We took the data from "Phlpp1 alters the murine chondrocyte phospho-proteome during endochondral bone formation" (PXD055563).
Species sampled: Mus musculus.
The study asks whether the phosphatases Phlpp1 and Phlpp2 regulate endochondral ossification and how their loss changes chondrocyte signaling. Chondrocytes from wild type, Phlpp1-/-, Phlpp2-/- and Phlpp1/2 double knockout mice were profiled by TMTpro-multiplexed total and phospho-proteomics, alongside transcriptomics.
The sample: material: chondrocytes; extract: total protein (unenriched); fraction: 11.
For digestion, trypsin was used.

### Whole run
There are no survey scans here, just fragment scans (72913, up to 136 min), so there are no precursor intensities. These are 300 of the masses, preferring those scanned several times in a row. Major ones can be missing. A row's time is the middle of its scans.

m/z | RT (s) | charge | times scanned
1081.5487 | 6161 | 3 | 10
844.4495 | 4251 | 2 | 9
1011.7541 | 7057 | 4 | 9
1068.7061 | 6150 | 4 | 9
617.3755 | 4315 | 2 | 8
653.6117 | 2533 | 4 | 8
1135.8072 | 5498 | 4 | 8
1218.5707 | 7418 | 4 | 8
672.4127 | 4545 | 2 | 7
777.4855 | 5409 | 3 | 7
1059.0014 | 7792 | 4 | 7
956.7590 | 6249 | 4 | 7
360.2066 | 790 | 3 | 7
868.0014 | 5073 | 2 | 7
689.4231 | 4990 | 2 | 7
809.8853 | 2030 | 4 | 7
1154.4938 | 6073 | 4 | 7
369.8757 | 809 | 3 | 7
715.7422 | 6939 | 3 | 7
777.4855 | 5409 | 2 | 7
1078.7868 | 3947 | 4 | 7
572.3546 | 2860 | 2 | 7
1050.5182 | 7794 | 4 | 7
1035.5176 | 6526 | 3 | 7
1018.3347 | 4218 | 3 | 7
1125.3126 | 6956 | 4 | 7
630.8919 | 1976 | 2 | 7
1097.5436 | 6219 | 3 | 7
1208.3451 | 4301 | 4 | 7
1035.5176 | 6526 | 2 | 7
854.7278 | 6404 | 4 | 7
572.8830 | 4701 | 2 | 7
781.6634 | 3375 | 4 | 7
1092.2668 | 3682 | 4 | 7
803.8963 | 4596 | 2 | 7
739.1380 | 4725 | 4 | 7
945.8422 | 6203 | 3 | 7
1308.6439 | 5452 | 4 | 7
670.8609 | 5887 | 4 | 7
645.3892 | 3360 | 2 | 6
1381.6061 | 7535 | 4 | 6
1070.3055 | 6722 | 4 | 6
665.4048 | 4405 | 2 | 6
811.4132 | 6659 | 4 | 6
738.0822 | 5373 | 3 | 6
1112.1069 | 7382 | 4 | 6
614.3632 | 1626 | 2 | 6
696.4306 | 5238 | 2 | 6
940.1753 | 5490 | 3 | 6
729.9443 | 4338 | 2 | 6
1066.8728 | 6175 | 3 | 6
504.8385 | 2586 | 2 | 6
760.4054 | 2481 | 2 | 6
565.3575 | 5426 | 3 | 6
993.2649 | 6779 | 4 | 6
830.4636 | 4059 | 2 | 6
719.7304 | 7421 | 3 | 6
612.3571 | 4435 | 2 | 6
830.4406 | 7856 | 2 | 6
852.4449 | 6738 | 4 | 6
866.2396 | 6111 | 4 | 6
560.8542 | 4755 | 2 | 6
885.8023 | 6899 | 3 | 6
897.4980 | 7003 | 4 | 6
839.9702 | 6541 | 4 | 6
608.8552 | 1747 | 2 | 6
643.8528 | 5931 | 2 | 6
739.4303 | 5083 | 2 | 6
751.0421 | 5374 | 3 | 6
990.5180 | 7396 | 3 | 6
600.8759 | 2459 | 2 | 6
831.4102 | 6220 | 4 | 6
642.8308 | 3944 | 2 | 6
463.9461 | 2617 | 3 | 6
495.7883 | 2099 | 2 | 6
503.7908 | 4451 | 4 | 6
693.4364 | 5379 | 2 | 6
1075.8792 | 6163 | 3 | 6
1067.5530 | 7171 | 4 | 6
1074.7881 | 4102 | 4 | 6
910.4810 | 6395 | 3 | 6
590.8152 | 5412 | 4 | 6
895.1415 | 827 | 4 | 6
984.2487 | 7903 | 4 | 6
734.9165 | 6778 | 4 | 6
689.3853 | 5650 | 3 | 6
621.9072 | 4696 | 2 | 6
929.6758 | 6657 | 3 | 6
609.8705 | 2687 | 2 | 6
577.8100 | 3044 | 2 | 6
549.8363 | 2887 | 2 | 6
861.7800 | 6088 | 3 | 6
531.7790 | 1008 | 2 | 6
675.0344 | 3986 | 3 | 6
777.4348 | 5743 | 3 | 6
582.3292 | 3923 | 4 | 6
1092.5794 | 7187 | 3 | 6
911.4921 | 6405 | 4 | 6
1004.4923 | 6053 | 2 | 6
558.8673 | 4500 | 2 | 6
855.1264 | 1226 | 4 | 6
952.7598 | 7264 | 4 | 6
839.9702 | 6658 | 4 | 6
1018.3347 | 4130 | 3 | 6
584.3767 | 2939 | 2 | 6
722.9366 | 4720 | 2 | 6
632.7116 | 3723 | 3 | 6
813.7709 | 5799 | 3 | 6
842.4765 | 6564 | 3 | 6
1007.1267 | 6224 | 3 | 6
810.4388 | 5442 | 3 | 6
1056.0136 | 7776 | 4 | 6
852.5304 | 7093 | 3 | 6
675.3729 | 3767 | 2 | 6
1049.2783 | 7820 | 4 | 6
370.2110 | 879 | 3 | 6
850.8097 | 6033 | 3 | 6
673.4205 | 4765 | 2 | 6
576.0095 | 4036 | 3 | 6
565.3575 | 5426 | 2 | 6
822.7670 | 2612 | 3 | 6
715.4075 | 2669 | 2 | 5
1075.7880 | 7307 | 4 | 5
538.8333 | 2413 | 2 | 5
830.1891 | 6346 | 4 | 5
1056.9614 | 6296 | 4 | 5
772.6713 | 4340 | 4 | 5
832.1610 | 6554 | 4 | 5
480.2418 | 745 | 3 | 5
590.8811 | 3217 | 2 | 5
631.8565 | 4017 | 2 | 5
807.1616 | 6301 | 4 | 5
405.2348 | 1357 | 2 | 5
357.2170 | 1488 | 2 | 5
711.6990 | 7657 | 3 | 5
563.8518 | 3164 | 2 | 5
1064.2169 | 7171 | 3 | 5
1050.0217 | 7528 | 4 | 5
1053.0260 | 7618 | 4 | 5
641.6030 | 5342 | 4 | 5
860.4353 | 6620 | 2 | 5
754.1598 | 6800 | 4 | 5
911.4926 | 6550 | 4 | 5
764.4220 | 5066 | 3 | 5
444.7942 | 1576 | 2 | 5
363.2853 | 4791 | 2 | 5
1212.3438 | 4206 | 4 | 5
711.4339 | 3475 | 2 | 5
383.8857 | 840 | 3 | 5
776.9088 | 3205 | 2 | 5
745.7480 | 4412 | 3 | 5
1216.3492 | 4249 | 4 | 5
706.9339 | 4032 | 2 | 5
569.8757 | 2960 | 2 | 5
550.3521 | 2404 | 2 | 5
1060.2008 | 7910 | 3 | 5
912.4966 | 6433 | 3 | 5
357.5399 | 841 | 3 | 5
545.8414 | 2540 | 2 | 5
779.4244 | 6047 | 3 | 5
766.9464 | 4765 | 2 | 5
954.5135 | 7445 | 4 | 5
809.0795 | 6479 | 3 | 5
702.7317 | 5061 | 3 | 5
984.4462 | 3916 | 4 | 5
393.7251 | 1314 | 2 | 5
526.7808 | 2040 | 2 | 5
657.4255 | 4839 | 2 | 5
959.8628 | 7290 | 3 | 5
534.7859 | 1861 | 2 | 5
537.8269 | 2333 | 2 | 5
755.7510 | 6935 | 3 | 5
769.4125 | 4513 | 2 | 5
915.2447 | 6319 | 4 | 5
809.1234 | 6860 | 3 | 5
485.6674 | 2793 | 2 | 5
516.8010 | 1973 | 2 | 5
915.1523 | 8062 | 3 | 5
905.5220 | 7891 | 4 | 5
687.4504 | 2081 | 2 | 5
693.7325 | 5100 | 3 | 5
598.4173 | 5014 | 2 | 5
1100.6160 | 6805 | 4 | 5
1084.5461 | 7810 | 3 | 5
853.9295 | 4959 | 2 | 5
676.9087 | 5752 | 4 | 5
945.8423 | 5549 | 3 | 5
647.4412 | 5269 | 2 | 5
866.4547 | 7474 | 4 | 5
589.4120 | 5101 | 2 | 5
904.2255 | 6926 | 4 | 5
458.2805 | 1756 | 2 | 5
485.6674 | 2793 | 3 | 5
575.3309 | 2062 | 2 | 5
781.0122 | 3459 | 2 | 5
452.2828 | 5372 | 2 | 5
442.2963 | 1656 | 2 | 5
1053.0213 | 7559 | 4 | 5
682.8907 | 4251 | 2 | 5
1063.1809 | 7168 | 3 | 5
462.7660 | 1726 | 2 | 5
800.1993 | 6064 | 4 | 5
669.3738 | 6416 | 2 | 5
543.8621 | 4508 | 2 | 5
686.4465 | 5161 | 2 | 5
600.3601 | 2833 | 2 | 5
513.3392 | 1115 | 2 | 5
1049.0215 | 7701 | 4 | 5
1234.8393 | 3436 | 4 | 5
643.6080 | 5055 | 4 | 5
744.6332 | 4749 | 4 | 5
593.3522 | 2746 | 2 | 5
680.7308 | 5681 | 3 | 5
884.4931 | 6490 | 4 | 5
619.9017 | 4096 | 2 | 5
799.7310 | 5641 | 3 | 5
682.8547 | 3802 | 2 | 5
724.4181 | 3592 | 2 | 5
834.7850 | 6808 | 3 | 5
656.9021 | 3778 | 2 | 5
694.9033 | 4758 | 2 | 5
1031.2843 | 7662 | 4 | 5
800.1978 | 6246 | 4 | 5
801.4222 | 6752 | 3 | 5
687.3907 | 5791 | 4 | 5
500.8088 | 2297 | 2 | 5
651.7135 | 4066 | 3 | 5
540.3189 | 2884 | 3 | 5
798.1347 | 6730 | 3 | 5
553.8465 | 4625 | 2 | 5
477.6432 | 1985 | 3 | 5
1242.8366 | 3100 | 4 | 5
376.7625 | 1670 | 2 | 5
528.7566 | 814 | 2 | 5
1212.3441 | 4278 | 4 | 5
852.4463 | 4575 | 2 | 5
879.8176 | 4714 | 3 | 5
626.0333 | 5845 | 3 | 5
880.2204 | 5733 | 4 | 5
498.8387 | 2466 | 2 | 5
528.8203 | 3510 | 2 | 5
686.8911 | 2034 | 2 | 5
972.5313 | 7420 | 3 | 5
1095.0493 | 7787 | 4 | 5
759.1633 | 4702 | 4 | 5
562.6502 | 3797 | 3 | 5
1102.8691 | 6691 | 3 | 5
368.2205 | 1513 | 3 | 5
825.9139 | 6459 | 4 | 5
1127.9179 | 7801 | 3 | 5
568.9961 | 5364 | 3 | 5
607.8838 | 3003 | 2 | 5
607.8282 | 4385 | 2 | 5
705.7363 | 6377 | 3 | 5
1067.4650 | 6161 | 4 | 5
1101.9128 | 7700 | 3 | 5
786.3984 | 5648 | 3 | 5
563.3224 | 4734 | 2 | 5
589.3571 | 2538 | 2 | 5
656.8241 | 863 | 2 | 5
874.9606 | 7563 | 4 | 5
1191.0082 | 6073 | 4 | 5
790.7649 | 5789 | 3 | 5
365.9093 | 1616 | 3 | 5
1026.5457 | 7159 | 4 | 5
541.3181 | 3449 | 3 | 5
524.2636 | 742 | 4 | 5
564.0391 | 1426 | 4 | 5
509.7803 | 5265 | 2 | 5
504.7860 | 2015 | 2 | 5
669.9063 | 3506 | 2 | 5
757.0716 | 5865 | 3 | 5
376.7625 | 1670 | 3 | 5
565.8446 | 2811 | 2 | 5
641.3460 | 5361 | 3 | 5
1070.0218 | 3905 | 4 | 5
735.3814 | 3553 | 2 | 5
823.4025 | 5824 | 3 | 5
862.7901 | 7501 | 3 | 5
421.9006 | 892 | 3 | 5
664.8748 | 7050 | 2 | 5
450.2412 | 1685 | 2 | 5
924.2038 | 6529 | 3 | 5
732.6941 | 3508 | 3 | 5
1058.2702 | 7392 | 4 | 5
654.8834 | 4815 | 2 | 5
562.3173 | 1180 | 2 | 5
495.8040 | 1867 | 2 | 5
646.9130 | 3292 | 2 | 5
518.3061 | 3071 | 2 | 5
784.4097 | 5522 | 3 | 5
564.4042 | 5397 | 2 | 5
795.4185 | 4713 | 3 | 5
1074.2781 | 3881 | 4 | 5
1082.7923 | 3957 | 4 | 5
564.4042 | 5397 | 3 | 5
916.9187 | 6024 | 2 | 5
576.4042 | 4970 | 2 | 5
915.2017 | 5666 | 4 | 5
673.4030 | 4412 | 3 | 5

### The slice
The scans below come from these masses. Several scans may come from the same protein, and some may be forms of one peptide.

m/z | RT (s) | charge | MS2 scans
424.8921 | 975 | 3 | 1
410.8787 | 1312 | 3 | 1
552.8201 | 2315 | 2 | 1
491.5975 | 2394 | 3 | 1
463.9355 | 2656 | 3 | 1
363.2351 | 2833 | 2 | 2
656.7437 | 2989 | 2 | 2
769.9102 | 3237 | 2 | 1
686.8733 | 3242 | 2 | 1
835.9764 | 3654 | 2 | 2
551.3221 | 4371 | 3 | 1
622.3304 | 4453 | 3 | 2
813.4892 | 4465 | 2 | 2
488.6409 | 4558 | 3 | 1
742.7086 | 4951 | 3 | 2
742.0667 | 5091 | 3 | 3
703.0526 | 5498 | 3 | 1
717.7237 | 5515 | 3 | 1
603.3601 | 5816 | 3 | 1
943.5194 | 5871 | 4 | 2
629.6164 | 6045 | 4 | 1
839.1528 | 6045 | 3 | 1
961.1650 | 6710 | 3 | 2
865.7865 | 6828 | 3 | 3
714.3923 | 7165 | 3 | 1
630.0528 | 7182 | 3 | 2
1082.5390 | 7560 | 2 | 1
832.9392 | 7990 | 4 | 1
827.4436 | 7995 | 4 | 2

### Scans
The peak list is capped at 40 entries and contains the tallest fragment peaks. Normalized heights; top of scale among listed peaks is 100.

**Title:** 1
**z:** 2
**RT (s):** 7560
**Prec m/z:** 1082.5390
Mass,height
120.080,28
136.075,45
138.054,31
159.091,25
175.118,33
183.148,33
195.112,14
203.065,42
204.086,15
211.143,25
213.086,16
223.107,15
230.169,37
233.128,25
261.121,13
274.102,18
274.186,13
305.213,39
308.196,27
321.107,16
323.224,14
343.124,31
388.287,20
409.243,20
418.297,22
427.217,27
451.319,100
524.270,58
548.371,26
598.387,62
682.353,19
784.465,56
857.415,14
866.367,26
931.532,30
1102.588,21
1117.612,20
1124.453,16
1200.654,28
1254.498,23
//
Peaks accounted for: 451.319 (y1), 598.387 (y2), 524.270 (internal PPITD), 784.465 (y3), 136.075 (immonium Y), 203.065 (b2), 305.213 (intact tag), 183.148 (internal PI-CO), 343.124 (b4-H2O), 931.532 (y4), 120.080 (immonium F), 427.217 (internal PITD), 308.196 (internal PPI), 159.091 (immonium W), 211.143 (internal PI), 233.128 (internal YP-CO), 1117.612 (y5), 409.243 (internal PPIT), 274.102 (b3), 195.112 (internal PP), 261.121 (internal YP)
Putative peptide: SDASYPPITDWFWFK(+304.21) (prob. 99%)
Protein: Basigin (Bsg, P18572)

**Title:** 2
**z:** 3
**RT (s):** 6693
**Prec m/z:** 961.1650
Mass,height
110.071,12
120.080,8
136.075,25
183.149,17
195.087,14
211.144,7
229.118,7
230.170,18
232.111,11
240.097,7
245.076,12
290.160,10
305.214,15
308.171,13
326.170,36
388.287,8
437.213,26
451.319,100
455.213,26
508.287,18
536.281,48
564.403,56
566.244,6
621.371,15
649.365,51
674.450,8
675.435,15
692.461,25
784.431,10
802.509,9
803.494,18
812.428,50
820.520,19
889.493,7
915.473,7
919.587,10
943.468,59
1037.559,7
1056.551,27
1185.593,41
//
Peaks accounted for: 451.319 (y1), 943.468 (b8), 564.403 (y2), 649.365 (b6), 812.428 (b7), 536.281 (b5), 1185.593 (b10), 326.170 (internal PID), 1056.551 (b9), 437.213 (b4), 455.213 (internal EPID), 136.075 (immonium Y), 692.461 (y3), 820.520 (y4), 803.494 (y4-NH3), 508.287 (a5), 183.149 (internal PI-CO), 621.371 (a6), 675.435 (y3-NH3), 305.214 (intact tag), 195.087 (b2), 308.171 (b3), 245.076 (internal DE), 110.071 (immonium H), 784.431 (a7), 919.587 (y5), 290.160 (b3-H2O), 802.509 (y4-H2O), 674.450 (y3-H2O), 915.473 (a8), 211.144 (internal PI), 229.118 (internal EV)
Putative peptide: HGLEVIYMIEPIDEYC(+57.02)VQQLK(+304.21) (prob. 99%)
Protein: Heat shock protein HSP 90-alpha (Hsp90aa1, P07901)

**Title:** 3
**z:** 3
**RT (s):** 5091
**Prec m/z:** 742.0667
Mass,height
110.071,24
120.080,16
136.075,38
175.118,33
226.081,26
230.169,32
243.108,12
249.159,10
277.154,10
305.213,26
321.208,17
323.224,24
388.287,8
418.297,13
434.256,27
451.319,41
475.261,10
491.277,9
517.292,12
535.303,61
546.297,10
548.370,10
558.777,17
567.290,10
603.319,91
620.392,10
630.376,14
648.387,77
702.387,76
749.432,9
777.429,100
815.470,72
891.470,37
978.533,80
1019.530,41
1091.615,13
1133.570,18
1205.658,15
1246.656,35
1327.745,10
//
Peaks accounted for: 777.429 (b4), 603.319 (y6), 978.533 (y9), 648.387 (b3), 702.387 (y7), 815.470 (y8), 535.303 (b2), 1019.530 (b6), 136.075 (immonium Y), 891.470 (b5), 1246.656 (b8), 175.118 (y1), 434.256 (b1), 305.213 (intact tag), 1133.570 (b7), 1205.658 (y11), 630.376 (b3-H2O), 1091.615 (y10), 243.108 (internal NQ), 517.292 (b2-H2O), 620.392 (a3), 277.154 (internal LY), 249.159 (internal LY-CO), 475.261 (y4), 546.297 (y5), 749.432 (a4)
Putative peptide: (+304.21)-ETLENQNLYLVGASNVR (prob. 99%)
Protein: Anoctamin-10 (Ano10, Q8BH79)

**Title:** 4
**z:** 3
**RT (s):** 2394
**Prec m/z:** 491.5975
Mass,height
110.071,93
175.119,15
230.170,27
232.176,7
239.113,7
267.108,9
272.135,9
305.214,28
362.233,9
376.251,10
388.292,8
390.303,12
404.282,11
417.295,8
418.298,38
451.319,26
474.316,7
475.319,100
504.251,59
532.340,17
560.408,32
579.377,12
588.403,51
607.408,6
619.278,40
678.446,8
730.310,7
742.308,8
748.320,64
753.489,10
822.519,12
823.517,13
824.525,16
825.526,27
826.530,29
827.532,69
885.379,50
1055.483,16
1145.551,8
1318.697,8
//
Peaks accounted for: 475.319 (b2), 110.071 (immonium H), 748.320 (y6), 504.251 (y4), 588.403 (b3), 885.379 (y7), 619.278 (y5), 418.298 (b1), 560.408 (a3), 305.214 (intact tag), 1055.483 (y9), 175.119 (y1), 390.303 (a1), 267.108 (internal HE), 272.135 (y2-NH3), 730.310 (y6-H2O), 239.113 (internal HE-CO)
Putative peptide: (+304.21)-LGIHEDSQNR (prob. 99%)
Protein: Heat shock protein HSP 90-alpha (Hsp90aa1, P07901)

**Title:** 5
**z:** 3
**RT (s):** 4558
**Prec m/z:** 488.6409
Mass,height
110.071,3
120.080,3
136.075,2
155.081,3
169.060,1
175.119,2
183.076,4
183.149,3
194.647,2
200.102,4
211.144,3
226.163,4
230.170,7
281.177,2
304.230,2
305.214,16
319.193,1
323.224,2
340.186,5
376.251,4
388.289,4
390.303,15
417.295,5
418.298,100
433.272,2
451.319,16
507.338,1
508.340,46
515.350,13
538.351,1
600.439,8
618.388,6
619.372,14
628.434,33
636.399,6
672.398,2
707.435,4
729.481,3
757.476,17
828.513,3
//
Peaks accounted for: 418.298 (b1), 508.340 (y2), 628.434 (b3), 757.476 (b4), 451.319 (y1), 305.214 (intact tag), 390.303 (a1), 619.372 (y3-NH3), 515.350 (b2), 600.439 (a3), 618.388 (y3-H2O), 636.399 (y3), 340.186 (internal PLE), 226.163 (y1++), 707.435 (y4), 200.102 (internal AQ), 729.481 (a4), 211.144 (internal PL), 183.149 (internal PL-CO), 828.513 (b5)
Putative peptide: (+304.21)-LPLEAQGK(+304.21) (prob. 99%)
Protein: Ubiquitin-protein ligase E3A (Ube3a, O08759)

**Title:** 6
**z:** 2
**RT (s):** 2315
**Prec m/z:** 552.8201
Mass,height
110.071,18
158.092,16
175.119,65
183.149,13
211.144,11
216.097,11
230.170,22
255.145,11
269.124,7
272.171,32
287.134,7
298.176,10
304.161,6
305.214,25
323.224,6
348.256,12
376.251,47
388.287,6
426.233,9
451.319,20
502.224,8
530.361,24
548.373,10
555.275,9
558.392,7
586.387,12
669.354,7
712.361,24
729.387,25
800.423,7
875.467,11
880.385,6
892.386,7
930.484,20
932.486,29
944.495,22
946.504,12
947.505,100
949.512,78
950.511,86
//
Peaks accounted for: 175.119 (y1), 376.251 (b1), 729.387 (y6), 305.214 (intact tag), 712.361 (y6-NH3), 158.092 (y1-NH3), 586.387 (b3), 348.256 (a1), 298.176 (internal PLS), 426.233 (internal PLSQ), 555.275 (internal PLSQE), 502.224 (y4-NH3), 287.134 (y2-NH3), 558.392 (a3), 304.161 (y2)
Putative peptide: (+304.21)-APLSQER (prob. 99%)
Protein: Basigin (Bsg, P18572)

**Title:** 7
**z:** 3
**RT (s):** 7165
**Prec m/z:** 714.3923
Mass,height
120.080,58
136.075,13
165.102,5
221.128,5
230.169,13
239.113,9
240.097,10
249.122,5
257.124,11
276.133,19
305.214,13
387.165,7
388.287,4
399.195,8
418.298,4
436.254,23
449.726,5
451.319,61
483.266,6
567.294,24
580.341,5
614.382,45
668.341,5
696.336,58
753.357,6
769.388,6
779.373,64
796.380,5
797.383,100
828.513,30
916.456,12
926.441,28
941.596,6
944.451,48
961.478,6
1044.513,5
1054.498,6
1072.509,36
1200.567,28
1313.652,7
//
Peaks accounted for: 797.383 (b4), 779.373 (b4-H2O), 451.319 (y1), 696.336 (b3), 120.080 (immonium F), 944.451 (b5), 614.382 (y2), 1072.509 (b6), 828.513 (y4), 1200.567 (b7), 926.441 (b5-H2O), 567.294 (b2), 436.254 (b1), 276.133 (internal FQ), 136.075 (immonium Y), 305.214 (intact tag), 916.456 (a5), 257.124 (internal QQ), 1313.652 (b8), 1054.498 (b6-H2O), 769.388 (a4), 941.596 (y5), 1044.513 (a6), 668.341 (a3), 221.128 (internal TF-CO), 249.122 (internal TF)
Putative peptide: (+304.21)-MMETFQQLITYK(+304.21) (prob. 99%)
Protein: Ubiquitin-protein ligase E3A (Ube3a, O08759)

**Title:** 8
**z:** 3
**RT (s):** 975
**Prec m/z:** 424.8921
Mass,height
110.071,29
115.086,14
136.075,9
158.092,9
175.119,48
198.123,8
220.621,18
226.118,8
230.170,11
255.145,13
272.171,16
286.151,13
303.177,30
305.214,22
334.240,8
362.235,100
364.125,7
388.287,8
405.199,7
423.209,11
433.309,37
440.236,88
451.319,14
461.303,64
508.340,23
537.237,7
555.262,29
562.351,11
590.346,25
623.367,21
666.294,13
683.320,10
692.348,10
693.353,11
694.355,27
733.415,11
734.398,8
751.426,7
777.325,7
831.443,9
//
Peaks accounted for: 362.235 (b1), 440.236 (y3), 461.303 (b2), 175.119 (y1), 433.309 (a2), 303.177 (y2), 555.262 (y4), 110.071 (immonium H), 590.346 (b3), 305.214 (intact tag), 220.621 (y3++), 286.151 (y2-NH3), 666.294 (y5-NH3), 423.209 (y3-NH3), 562.351 (a3), 683.320 (y5), 158.092 (y1-NH3), 334.240 (a1)
Putative peptide: (+304.21)-GVEQN(+0.98)HQR (prob. 99%)
Protein: Protein sel-1 homolog 1 (Sel1l, Q9Z2G6)

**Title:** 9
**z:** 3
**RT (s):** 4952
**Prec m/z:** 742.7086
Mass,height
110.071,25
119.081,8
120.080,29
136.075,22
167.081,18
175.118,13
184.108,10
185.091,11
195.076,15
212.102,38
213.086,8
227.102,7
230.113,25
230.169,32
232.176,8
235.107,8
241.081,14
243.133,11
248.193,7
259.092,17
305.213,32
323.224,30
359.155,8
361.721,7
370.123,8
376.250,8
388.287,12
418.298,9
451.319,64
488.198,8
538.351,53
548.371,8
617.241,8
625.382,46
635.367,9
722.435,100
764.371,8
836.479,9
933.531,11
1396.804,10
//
Peaks accounted for: 722.435 (y4), 451.319 (y1), 538.351 (y2), 625.382 (y3), 212.102 (b2-H2O), 305.213 (intact tag), 120.080 (immonium F), 230.113 (b2), 167.081 (internal SP-H2O), 259.092 (internal EE), 241.081 (internal EE-H2O), 243.133 (internal EI), 185.091 (internal SP), 933.531 (y6), 836.479 (y5), 617.241 (b5), 235.107 (internal SF), 488.198 (b4), 359.155 (b3), 213.086 (b2-NH3), 361.721 (y4++)
Putative peptide: TQEEEISFLESPNPSSK(+304.21) (prob. 99%)
Protein: Protein sel-1 homolog 1 (Sel1l, Q9Z2G6)

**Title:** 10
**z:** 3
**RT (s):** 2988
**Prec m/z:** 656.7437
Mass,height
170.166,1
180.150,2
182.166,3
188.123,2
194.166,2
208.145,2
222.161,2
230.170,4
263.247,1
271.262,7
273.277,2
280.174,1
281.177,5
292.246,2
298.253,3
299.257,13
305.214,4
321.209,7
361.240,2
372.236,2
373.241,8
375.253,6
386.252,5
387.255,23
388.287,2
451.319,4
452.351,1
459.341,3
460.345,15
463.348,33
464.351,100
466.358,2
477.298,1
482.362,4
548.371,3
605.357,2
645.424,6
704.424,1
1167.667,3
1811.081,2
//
Peaks accounted for: 645.424 (y3), 451.319 (y1), 305.214 (intact tag), 548.371 (y2), 605.357 (b3), 704.424 (b4), 477.298 (b2)
Putative peptide: (+304.21)-ATQVGEK(+304.21)PPK(+304.21) selected as M+1 (prob. 90%)
Protein: Vasodilator-stimulated phosphoprotein (Vasp, P70460)

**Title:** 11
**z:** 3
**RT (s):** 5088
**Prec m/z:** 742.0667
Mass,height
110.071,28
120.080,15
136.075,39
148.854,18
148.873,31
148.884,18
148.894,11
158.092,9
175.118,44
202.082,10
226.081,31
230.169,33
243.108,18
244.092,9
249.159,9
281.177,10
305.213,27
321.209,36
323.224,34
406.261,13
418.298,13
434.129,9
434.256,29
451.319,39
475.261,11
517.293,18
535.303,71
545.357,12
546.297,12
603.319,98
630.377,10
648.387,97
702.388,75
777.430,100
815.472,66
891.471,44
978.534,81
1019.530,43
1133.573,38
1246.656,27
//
The same precursor as scan 3 and at about the same time. The peaks in common include that scan's b8, y1, y4, y5, y6, y7, y8 and y9.
Peaks accounted for: 777.430 (b4), 603.319 (y6), 648.387 (b3), 978.534 (y9), 702.388 (y7), 535.303 (b2), 815.472 (y8), 175.118 (y1), 891.471 (b5), 1019.530 (b6), 136.075 (immonium Y), 1133.573 (b7), 226.081 (internal EN-H2O), 434.256 (b1), 1246.656 (b8), 305.213 (intact tag), 517.293 (b2-H2O), 243.108 (internal NQ), 406.261 (a1), 546.297 (y5), 475.261 (y4), 202.082 (internal SN), 630.377 (b3-H2O), 244.092 (internal EN), 158.092 (y1-NH3)
Putative peptide: (+304.21)-ETLENQNLYLVGASNVR (prob. 99%)
Protein: Anoctamin-10 (Ano10, Q8BH79)

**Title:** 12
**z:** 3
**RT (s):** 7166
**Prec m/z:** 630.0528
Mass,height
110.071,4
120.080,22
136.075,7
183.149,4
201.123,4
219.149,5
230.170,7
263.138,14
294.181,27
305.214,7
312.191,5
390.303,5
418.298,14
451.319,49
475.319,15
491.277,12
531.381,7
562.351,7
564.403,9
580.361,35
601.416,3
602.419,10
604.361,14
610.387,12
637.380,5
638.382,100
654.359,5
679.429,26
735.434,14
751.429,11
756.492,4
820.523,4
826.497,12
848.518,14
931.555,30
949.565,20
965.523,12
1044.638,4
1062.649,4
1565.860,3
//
Peaks accounted for: 638.382 (b3), 451.319 (y1), 580.361 (y2), 931.555 (b6-H2O), 294.181 (internal PIT-H2O), 679.429 (y3), 120.080 (immonium F), 949.565 (b6), 475.319 (b2), 848.518 (b5), 418.298 (b1), 735.434 (b4), 610.387 (a3), 826.497 (y4), 305.214 (intact tag), 136.075 (immonium Y), 562.351 (y2-H2O), 312.191 (internal PIT), 390.303 (a1), 1044.638 (b7-H2O), 820.523 (a5), 1062.649 (b7)
Putative peptide: (+304.21)-IGYPITLFVEK(+304.21) (prob. 99%)
Protein: Heat shock protein HSP 90-alpha (Hsp90aa1, P07901)

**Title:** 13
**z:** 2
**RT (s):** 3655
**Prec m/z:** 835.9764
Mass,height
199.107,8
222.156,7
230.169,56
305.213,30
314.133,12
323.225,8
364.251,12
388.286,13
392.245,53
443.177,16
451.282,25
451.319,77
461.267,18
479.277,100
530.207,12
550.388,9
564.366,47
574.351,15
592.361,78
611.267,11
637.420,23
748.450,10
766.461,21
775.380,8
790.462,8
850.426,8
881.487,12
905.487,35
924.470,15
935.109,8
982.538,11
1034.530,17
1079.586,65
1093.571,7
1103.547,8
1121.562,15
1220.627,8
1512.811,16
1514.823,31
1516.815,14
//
Peaks accounted for: 479.277 (b2), 592.361 (b3), 451.319 (y1), 1079.586 (y7), 392.245 (b1), 564.366 (a3), 905.487 (b6), 305.213 (intact tag), 451.282 (a2), 637.420 (y3), 766.461 (y4), 461.267 (b2-H2O), 1034.530 (b7), 443.177 (internal PTDE), 574.351 (b3-H2O), 1121.562 (b8), 314.133 (internal PTD), 530.207 (internal PTDES), 364.251 (a1), 881.487 (y5), 982.538 (y6), 748.450 (y4-H2O), 550.388 (y2), 1220.627 (b9), 199.107 (internal PT), 1103.547 (b8-H2O), 790.462 (b5), 1093.571 (a8)
Putative peptide: (+304.21)-SSLPTDESVK(+304.21) (prob. 99%)
Protein: Protein sel-1 homolog 1 (Sel1l, Q9Z2G6)

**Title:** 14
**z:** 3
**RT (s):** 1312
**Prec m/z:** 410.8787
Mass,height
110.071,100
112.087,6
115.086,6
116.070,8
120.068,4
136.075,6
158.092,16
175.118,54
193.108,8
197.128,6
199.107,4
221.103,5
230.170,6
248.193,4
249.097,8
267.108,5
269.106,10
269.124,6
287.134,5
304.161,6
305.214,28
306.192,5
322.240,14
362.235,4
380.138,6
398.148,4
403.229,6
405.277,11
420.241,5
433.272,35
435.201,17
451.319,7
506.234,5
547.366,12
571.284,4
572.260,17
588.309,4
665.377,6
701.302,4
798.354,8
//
Peaks accounted for: 110.071 (immonium H), 175.118 (y1), 433.272 (b1), 305.214 (intact tag), 435.201 (y3), 572.260 (y4), 158.092 (y1-NH3), 405.277 (a1), 269.106 (internal HM), 798.354 (y6), 249.097 (internal EH-H2O), 304.161 (y2), 380.138 (internal EHM-H2O), 112.087 (immonium R-NH3), 267.108 (internal EH), 287.134 (y2-NH3), 701.302 (y5), 398.148 (internal EHM)
Putative peptide: (+304.21)-QPEHMER (prob. 99%)
Protein: Vasodilator-stimulated phosphoprotein (Vasp, P70460)

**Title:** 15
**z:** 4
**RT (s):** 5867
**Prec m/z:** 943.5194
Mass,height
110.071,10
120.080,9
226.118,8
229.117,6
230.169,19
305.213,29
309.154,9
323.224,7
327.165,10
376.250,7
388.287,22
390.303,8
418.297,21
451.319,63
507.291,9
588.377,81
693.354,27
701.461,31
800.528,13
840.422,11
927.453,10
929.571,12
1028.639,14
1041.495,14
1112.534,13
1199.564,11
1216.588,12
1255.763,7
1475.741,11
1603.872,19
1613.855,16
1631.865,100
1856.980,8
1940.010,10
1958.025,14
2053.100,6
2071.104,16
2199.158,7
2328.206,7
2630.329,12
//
Peaks accounted for: 1631.865 (b9), 588.377 (y2), 451.319 (y1), 701.461 (y3), 305.213 (intact tag), 693.354 (b3), 418.297 (b1), 1603.872 (a9), 2071.104 (b13), 1613.855 (b9-H2O), 1028.639 (y6), 1041.495 (b6), 1958.025 (b12), 1112.534 (b7), 800.528 (y4), 929.571 (y5), 2630.329 (b19), 840.422 (b4), 1199.564 (b8), 1940.010 (b12-H2O), 110.071 (immonium H), 327.165 (internal PQT), 927.453 (b5), 309.154 (internal PQT-H2O), 120.080 (immonium F), 226.118 (internal PQ), 390.303 (a1), 1856.980 (b11), 2328.206 (b15), 1255.763 (y9), 2199.158 (b14), 229.117 (internal VE), 2053.100 (b13-H2O)
Putative peptide: (+304.21)-IC(+57.02)DFSNASK(+304.21)PQTIQESTGGIVEVLHK(+304.21) (prob. 99%)
Protein: Peroxisomal multifunctional enzyme type 2 (Hsd17b4, P51660)

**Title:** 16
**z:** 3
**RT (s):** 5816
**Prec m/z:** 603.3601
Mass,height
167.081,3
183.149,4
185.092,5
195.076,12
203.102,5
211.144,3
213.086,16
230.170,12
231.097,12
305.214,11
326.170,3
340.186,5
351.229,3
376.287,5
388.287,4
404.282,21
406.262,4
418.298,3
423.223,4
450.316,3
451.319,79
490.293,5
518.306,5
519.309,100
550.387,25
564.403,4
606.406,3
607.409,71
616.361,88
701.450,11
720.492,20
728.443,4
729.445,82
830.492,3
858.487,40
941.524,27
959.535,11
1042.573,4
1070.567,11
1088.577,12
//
Peaks accounted for: 519.309 (b2), 616.361 (b3), 729.445 (b4), 451.319 (y1), 607.409 (y3), 858.487 (b5), 941.524 (b6-H2O), 550.387 (y2), 404.282 (b1), 720.492 (y4), 213.086 (internal DP), 1088.577 (b7), 231.097 (internal ET), 959.535 (b6), 701.450 (a4), 1070.567 (b7-H2O), 305.214 (intact tag), 203.102 (internal ET-CO), 376.287 (a1), 185.092 (internal DP-CO), 340.186 (internal PLE), 183.149 (internal PL-CO), 830.492 (a5), 211.144 (internal PL), 326.170 (internal DPL)
Putative peptide: (+304.21)-VDPLETELGVK(+304.21) (prob. 99%)
Protein: Ubiquitin-protein ligase E3A (Ube3a, O08759)

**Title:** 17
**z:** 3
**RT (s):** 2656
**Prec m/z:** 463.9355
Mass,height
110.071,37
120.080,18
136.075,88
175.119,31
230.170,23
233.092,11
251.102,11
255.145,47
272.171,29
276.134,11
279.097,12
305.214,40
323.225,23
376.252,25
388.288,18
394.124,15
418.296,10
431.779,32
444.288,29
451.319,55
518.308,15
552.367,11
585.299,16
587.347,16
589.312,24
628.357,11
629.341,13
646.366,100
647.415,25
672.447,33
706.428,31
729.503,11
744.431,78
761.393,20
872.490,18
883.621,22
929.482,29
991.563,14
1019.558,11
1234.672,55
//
Peaks accounted for: 646.366 (y5), 744.431 (b4), 255.145 (y2-NH3), 305.214 (intact tag), 175.119 (y1), 929.482 (y8), 272.171 (y2), 761.393 (y6), 872.490 (b5), 120.080 (immonium F), 518.308 (y4), 991.563 (a6), 629.341 (y5-NH3), 1019.558 (b6)
Putative peptide: (+304.21)-RPAN(+0.98)QFVPR (prob. 99%)
Protein: Casein kinase II subunit beta (Csnk2b, P67871)

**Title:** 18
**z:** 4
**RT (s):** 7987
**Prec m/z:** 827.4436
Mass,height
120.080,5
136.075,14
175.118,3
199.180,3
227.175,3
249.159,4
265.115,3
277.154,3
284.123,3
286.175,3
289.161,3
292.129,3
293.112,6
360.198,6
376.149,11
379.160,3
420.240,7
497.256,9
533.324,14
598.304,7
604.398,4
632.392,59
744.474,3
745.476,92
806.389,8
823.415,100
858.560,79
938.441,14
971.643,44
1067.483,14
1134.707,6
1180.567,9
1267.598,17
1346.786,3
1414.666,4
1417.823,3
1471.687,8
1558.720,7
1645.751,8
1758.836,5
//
Peaks accounted for: 823.415 (y7), 745.476 (b4), 858.560 (b5), 632.392 (b3), 971.643 (b6), 1267.598 (y11), 1067.483 (y9), 136.075 (immonium Y), 938.441 (y8), 533.324 (b2), 1180.567 (y10), 497.256 (y4), 1645.751 (y15), 806.389 (y7-NH3), 1471.687 (y13), 420.240 (b1), 1558.720 (y14), 598.304 (y5), 360.198 (y3), 293.112 (internal YE), 1134.707 (b7), 120.080 (immonium F), 1758.836 (y16), 1414.666 (y12), 604.398 (a3), 249.159 (internal LY-CO), 286.175 (internal TAL), 265.115 (internal YE-CO), 292.129 (internal SGF), 289.161 (y2), 199.180 (internal IL-CO), 277.154 (internal LY), 1417.823 (b10-H2O), 1346.786 (b9-H2O), 227.175 (internal IL), 175.118 (y1), 379.160 (internal SSGF)
Putative peptide: (+304.21)-DLVILLYETALLSSGFSLEDPQTHANR (prob. 99%)
Protein: Heat shock protein HSP 90-alpha (Hsp90aa1, P07901)

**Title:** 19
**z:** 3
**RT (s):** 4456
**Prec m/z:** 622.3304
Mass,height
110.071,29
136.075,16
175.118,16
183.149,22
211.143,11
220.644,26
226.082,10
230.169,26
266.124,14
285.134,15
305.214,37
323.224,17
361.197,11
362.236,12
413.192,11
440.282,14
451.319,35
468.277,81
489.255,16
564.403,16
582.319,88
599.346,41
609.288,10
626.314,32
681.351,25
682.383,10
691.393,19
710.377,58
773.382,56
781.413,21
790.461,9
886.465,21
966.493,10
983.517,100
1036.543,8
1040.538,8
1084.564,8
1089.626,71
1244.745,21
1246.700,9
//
Peaks accounted for: 983.517 (y7), 582.319 (b2), 468.277 (b1), 710.377 (b3), 773.382 (y5), 305.214 (intact tag), 626.314 (y4), 110.071 (immonium H), 183.149 (internal PI-CO), 781.413 (b4), 886.465 (y6), 175.118 (y1), 489.255 (y3), 136.075 (immonium Y), 285.134 (internal FH), 440.282 (a1), 266.124 (internal HQ), 413.192 (internal FHQ), 211.143 (internal PI), 361.197 (y2), 682.383 (a3), 966.493 (y7-NH3), 609.288 (y4-NH3), 1084.564 (y8)
Putative peptide: (+304.21)-YNQATPIFHQWR (prob. 99%)
Protein: Vasodilator-stimulated phosphoprotein (Vasp, P70460)

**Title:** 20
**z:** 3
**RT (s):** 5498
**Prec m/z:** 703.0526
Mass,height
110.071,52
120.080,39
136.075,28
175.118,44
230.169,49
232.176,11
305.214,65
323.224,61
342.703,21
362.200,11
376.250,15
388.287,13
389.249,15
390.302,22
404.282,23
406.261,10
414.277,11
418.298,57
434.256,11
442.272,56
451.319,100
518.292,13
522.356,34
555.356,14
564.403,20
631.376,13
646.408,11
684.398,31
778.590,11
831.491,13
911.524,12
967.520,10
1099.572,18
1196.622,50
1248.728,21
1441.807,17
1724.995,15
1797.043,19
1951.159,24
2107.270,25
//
Peaks accounted for: 305.214 (intact tag), 442.272 (b1), 110.071 (immonium H), 1196.622 (y10), 175.118 (y1), 684.398 (b3), 342.703 (b3++), 1099.572 (y9), 389.249 (y3), 555.356 (b2), 518.292 (y4), 831.491 (y7), 631.376 (y5), 911.524 (b5), 414.277 (a1), 967.520 (y8-NH3)
Putative peptide: (+304.21)-HLEINPDH(+15.99)SIIETLR (prob. 75%)
Protein: Heat shock protein HSP 90-alpha (Hsp90aa1, P07901), if the peptide is right

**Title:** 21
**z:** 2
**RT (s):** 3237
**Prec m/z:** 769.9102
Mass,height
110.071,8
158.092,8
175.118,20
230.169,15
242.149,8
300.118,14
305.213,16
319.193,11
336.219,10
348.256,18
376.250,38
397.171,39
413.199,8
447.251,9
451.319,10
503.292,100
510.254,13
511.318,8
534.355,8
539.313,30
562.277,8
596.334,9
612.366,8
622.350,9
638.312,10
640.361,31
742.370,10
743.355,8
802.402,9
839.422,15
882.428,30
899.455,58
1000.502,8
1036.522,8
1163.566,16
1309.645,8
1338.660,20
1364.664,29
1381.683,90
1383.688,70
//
Peaks accounted for: 503.292 (y4), 899.455 (y8), 397.171 (internal PPSD), 376.250 (b1), 640.361 (b3), 882.428 (y8-NH3), 539.313 (b2), 175.118 (y1), 348.256 (a1), 305.213 (intact tag), 1163.566 (y10), 300.118 (internal PSD), 510.254 (internal PPSDL), 638.312 (internal PPSDLQ), 802.402 (y7), 622.350 (b3-H2O), 1000.502 (y9), 511.318 (a2), 158.092 (y1-NH3), 413.199 (internal PSDL), 612.366 (a3), 1036.522 (b7), 242.149 (internal LQ)
Putative peptide: (+304.21)-AYTPPSDLQSR (prob. 99%)
Protein: Large ribosomal subunit protein mL50 (Mrpl50, Q8VDT9)

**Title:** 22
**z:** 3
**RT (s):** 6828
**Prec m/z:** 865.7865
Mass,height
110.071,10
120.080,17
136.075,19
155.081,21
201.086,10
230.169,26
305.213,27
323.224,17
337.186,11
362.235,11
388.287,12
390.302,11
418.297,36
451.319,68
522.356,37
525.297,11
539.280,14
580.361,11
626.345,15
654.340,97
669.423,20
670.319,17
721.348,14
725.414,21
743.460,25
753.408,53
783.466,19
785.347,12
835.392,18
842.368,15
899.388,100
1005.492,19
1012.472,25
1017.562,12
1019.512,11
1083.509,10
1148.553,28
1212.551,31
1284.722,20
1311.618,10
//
Peaks accounted for: 899.388 (b6), 451.319 (y1), 522.356 (y2), 1212.551 (b9), 1148.553 (b9-CH4SO), 305.213 (intact tag), 1012.472 (b7), 155.081 (internal PG), 669.423 (y3), 1284.722 (y9), 783.466 (y4), 835.392 (b6-CH4SO), 670.319 (b3), 120.080 (immonium F), 842.368 (b5), 721.348 (b4-CH4SO), 539.280 (b2), 785.347 (b4), 1017.562 (y6), 1019.512 (b8-CH4SO), 201.086 (internal AE), 1083.509 (b8), 1311.618 (b10)
Putative peptide: (+304.21)-SM(+15.99)MN(+0.98)GGLAEVPGLSFNFAK(+304.21) (prob. 95%); or (+304.21)-SMM(+15.99)N(+0.98)GGLAEVPGLSFNFAK(+304.21) (prob. 5%)
The peaks do not settle the modification site.
Protein: Peroxisomal multifunctional enzyme type 2 (Hsd17b4, P51660)

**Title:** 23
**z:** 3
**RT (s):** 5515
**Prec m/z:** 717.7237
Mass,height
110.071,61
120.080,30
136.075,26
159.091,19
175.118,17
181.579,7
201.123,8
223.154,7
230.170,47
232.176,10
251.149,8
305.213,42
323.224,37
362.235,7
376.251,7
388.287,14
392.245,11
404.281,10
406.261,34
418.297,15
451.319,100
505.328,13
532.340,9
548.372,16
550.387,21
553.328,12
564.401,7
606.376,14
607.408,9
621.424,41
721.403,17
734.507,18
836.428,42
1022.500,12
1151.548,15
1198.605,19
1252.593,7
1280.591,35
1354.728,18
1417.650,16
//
Peaks accounted for: no ion series assigned
Putative peptide: unassigned

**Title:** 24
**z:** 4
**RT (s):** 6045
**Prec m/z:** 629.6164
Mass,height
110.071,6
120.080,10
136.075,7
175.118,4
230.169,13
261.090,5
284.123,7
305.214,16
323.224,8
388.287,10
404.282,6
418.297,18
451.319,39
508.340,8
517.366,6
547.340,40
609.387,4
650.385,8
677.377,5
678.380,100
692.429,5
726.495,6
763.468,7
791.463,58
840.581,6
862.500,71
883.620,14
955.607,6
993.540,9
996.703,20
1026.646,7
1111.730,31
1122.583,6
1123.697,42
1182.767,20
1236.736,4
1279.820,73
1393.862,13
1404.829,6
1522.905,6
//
Peaks accounted for: 678.380 (b3), 1279.820 (y6), 862.500 (b5), 791.463 (b4), 547.340 (b2), 451.319 (y1), 1111.730 (y4), 996.703 (y3), 1182.767 (y5), 418.297 (b1), 305.214 (intact tag), 883.620 (y2), 1393.862 (y7), 993.540 (b6), 650.385 (a3), 284.123 (internal PAD), 763.468 (a4), 1122.583 (b7), 1522.905 (y8), 261.090 (internal EM)
Putative peptide: (+304.21)-LEMIAMENPADLK(+304.21)K(+304.21) (prob. 99%)
Protein: Ubiquitin-protein ligase E3A (Ube3a, O08759)

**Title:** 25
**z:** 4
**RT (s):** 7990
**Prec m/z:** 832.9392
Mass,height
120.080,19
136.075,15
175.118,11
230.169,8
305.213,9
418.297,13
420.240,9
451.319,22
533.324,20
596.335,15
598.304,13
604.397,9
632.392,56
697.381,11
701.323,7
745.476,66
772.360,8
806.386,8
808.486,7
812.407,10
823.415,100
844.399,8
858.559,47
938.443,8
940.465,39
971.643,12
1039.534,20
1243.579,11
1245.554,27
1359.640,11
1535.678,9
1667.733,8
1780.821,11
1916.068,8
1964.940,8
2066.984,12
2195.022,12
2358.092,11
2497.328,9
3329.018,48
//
Compared with scan 18, the neutral mass is about 21.98 Da heavier. Shared peaks include that scan's b3, b4, b5, b6, y1, y5, y7 and y8. Moved by the same mass: scan 18's y15 to 1667.733, y16 to 1780.821.
Peaks accounted for: 823.415 (y7), 745.476 (b4), 632.392 (b3), 858.559 (b5), 533.324 (b2), 120.080 (immonium F), 136.075 (immonium Y), 598.304 (y5), 971.643 (b6), 2195.022 (y20), 175.118 (y1), 1780.821 (y16), 2358.092 (y21), 420.240 (b1), 604.397 (a3), 305.213 (intact tag), 1667.733 (y15), 938.443 (y8), 806.386 (y7-NH3), 1964.940 (y18)
Putative peptide: (+304.21)-DLVILLYETALLSSGFSLEDPQTHANR with a sodium ion in place of a proton (+21.982 Da) (unlocalised) (prob. 90%)
Protein: Heat shock protein HSP 90-alpha (Hsp90aa1, P07901)

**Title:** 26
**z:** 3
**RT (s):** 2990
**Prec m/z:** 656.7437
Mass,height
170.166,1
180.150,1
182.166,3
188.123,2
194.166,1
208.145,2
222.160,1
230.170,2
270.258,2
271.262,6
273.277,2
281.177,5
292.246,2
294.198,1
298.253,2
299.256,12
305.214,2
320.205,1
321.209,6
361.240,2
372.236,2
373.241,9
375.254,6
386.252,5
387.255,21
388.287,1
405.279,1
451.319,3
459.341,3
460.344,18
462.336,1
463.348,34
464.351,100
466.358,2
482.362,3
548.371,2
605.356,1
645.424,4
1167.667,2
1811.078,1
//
Peaks accounted for: 645.424 (y3), 451.319 (y1), 548.371 (y2), 305.214 (intact tag), 605.356 (b3)
Putative peptide: (+304.21)-ATQVGEK(+304.21)PPK(+304.21) selected as M+1 (prob. 60%)
Protein: Vasodilator-stimulated phosphoprotein (Vasp, P70460), if the peptide is right

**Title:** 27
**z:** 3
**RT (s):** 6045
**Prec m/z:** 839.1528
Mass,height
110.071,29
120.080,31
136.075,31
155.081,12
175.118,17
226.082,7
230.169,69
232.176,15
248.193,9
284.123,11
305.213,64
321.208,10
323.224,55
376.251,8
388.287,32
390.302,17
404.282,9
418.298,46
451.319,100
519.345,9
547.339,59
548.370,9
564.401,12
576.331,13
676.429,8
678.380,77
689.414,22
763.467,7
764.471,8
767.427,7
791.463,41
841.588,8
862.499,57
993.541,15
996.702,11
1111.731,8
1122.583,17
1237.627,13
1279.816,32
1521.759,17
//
Same neutral mass as scan 24, in a different charge state and at about the same time. Recurring here: that scan's b4, b5, b6, b7, y1, y3, y4 and y6.
Peaks accounted for: 451.319 (y1), 678.380 (b3), 305.213 (intact tag), 547.339 (b2), 862.499 (b5), 418.298 (b1), 791.463 (b4), 1279.816 (y6), 390.302 (a1), 1122.583 (b7), 993.541 (b6), 284.123 (internal PAD), 996.702 (y3), 519.345 (a2), 1111.731 (y4), 763.467 (a4)
Putative peptide: (+304.21)-LEMIAMENPADLK(+304.21)K(+304.21) (prob. 99%)
Protein: Ubiquitin-protein ligase E3A (Ube3a, O08759)

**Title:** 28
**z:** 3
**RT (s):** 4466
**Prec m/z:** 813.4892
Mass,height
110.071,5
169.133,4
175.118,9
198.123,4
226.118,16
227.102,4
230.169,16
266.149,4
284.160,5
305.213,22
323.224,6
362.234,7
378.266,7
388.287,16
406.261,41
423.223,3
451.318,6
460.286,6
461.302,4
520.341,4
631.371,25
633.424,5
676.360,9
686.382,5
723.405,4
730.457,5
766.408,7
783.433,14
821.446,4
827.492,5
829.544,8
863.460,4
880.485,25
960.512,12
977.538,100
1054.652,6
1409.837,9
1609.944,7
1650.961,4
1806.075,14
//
Peaks accounted for: 977.538 (y9), 406.261 (b1), 880.485 (y8), 631.371 (b3), 305.213 (intact tag), 226.118 (internal PQ), 783.433 (y7), 1806.075 (y14), 960.512 (y9-NH3), 1409.837 (y10), 175.118 (y1), 829.544 (internal PVSIK(+304.21)), 378.266 (a1), 766.408 (y7-NH3), 1609.944 (y12), 460.286 (y4), 633.424 (internal SIK(+304.21)), 284.160 (internal PVS), 730.457 (b8++), 686.382 (y6), 827.492 (b5), 863.460 (y8-NH3), 266.149 (internal PVS-H2O), 227.102 (internal PE), 198.123 (internal PQ-CO), 423.223 (internal PPEV)
Putative peptide: (+304.21)-TPQPVSIK(+304.21)PPPPEVVSR selected as M+2 (prob. 99%)
Protein: Protein CASC3 (Casc3, Q8K3W3)

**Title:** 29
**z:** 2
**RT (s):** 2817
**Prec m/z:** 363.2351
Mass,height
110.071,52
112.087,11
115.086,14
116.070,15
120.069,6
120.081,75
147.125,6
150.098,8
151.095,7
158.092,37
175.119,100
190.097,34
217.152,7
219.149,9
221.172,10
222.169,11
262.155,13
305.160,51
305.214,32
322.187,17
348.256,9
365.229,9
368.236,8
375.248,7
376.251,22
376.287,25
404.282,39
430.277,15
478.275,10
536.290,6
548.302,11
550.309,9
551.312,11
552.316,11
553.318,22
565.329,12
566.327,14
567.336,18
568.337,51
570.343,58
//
Peaks accounted for: no ion series assigned
Putative peptide: no reliable match

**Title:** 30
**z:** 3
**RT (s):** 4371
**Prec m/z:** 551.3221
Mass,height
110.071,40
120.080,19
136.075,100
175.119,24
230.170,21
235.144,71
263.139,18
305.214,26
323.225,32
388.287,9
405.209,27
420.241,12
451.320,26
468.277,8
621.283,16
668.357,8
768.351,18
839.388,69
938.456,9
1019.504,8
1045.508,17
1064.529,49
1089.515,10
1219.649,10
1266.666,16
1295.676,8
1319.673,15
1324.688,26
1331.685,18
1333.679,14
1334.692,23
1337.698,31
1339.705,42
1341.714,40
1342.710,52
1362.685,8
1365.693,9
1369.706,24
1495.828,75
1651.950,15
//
Peaks accounted for: no ion series assigned
Putative peptide: no confident match

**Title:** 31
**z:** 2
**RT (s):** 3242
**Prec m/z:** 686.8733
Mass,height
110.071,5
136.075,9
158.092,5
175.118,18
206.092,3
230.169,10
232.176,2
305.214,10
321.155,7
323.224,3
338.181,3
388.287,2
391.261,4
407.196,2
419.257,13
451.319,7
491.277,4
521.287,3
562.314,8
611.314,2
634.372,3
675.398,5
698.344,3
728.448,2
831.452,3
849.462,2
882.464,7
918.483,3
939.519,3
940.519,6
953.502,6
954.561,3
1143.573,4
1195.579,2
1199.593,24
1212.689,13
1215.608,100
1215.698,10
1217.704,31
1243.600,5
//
Peaks accounted for: 175.118 (y1), 305.214 (intact tag), 136.075 (immonium Y), 562.314 (b3), 882.464 (y8), 321.155 (y2-NH3), 675.398 (b4), 158.092 (y1-NH3), 491.277 (b2), 918.483 (b7-H2O), 338.181 (y2), 698.344 (y6), 831.452 (b6-H2O), 611.314 (y5), 849.462 (b6)
Putative peptide: (+304.21)-GEALSSSVYR (prob. 99%)
Protein: Zinc finger CCHC domain-containing protein 24 (Zcchc24, B2RVL6)

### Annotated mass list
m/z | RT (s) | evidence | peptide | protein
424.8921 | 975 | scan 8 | (+304.21)-GVEQN(+0.98)HQR | Sel1l
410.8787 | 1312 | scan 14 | (+304.21)-QPEHMER | Vasp
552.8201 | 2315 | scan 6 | (+304.21)-APLSQER | Bsg
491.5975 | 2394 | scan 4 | (+304.21)-LGIHEDSQNR | Hsp90aa1
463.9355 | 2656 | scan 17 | (+304.21)-RPAN(+0.98)QFVPR | Csnk2b
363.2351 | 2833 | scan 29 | no label | -
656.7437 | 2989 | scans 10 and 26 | (+304.21)-ATQVGEK(+304.21)PPK(+304.21) selected as M+1 | Vasp
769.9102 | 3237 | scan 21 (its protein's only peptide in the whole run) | (+304.21)-AYTPPSDLQSR | Mrpl50 (rests on one peptide)
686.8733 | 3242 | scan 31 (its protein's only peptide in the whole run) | (+304.21)-GEALSSSVYR | Zcchc24 (rests on one peptide)
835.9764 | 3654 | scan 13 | (+304.21)-SSLPTDESVK(+304.21) | Sel1l
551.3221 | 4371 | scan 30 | no label | -
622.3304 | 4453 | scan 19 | (+304.21)-YNQATPIFHQWR | Vasp
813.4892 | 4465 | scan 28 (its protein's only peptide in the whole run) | (+304.21)-TPQPVSIK(+304.21)PPPPEVVSR selected as M+2 | Casc3 (rests on one peptide)
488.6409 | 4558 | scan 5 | (+304.21)-LPLEAQGK(+304.21) | Ube3a
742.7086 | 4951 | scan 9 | TQEEEISFLESPNPSSK(+304.21) | Sel1l
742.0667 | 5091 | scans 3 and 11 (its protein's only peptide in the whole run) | (+304.21)-ETLENQNLYLVGASNVR | Ano10 (rests on one peptide)
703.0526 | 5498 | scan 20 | (+304.21)-HLEINPDH(+15.99)SIIETLR (uncertain) | Hsp90aa1, if the peptide is right
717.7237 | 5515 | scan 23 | no label | -
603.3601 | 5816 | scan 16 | (+304.21)-VDPLETELGVK(+304.21) | Ube3a
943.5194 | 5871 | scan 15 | (+304.21)-IC(+57.02)DFSNASK(+304.21)PQTIQESTGGIVEVLHK(+304.21) | Hsd17b4
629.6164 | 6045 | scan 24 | (+304.21)-LEMIAMENPADLK(+304.21)K(+304.21) | Ube3a
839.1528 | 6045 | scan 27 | (+304.21)-LEMIAMENPADLK(+304.21)K(+304.21) | Ube3a
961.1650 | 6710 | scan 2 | HGLEVIYMIEPIDEYC(+57.02)VQQLK(+304.21) | Hsp90aa1
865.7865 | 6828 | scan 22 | (+304.21)-SM(+15.99)MN(+0.98)GGLAEVPGLSFNFAK(+304.21) (site uncertain) | Hsd17b4
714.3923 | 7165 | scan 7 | (+304.21)-MMETFQQLITYK(+304.21) | Ube3a
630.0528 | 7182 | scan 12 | (+304.21)-IGYPITLFVEK(+304.21) | Hsp90aa1
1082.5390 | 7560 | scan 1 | SDASYPPITDWFWFK(+304.21) | Bsg
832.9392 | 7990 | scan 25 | (+304.21)-DLVILLYETALLSSGFSLEDPQTHANR and a sodium ion in place of a proton (+21.982 Da), position not fixed by the fragments | Hsp90aa1
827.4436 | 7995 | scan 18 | (+304.21)-DLVILLYETALLSSGFSLEDPQTHANR | Hsp90aa1

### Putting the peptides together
- Scans 1 and 6: 2 peptides of Basigin (Bsg, P18572). These scans cover residues 28-34 and 244-258 of its 389 residues.
- Scans 2, 4, 12, 18 and 25: 4 peptides of Heat shock protein HSP 90-alpha (Hsp90aa1, P07901). These scans cover residues 214-224, 448-457, 515-535 and 662-688 of its 733 residues. Scan 20 may belong here too.
- Scans 5, 7, 16, 24 and 27: 4 peptides of Ubiquitin-protein ligase E3A (Ube3a, O08759). These scans cover residues 311-318, 334-345, 420-430 and 535-548 of its 870 residues.
- Scans 8, 9 and 13: 3 peptides of Protein sel-1 homolog 1 (Sel1l, Q9Z2G6). These scans cover residues 38-47, 82-98 and 385-392 of its 790 residues.
- Scans 10, 14 and 19: 3 peptides of Vasodilator-stimulated phosphoprotein (Vasp, P70460). These scans cover residues 72-83, 144-150 and 273-282 of its 375 residues. Scan 26 may belong here too.
- Scans 15 and 22: 2 peptides of Peroxisomal multifunctional enzyme type 2 (Hsd17b4, P51660). These scans cover residues 276-301 and 384-402 of its 735 residues.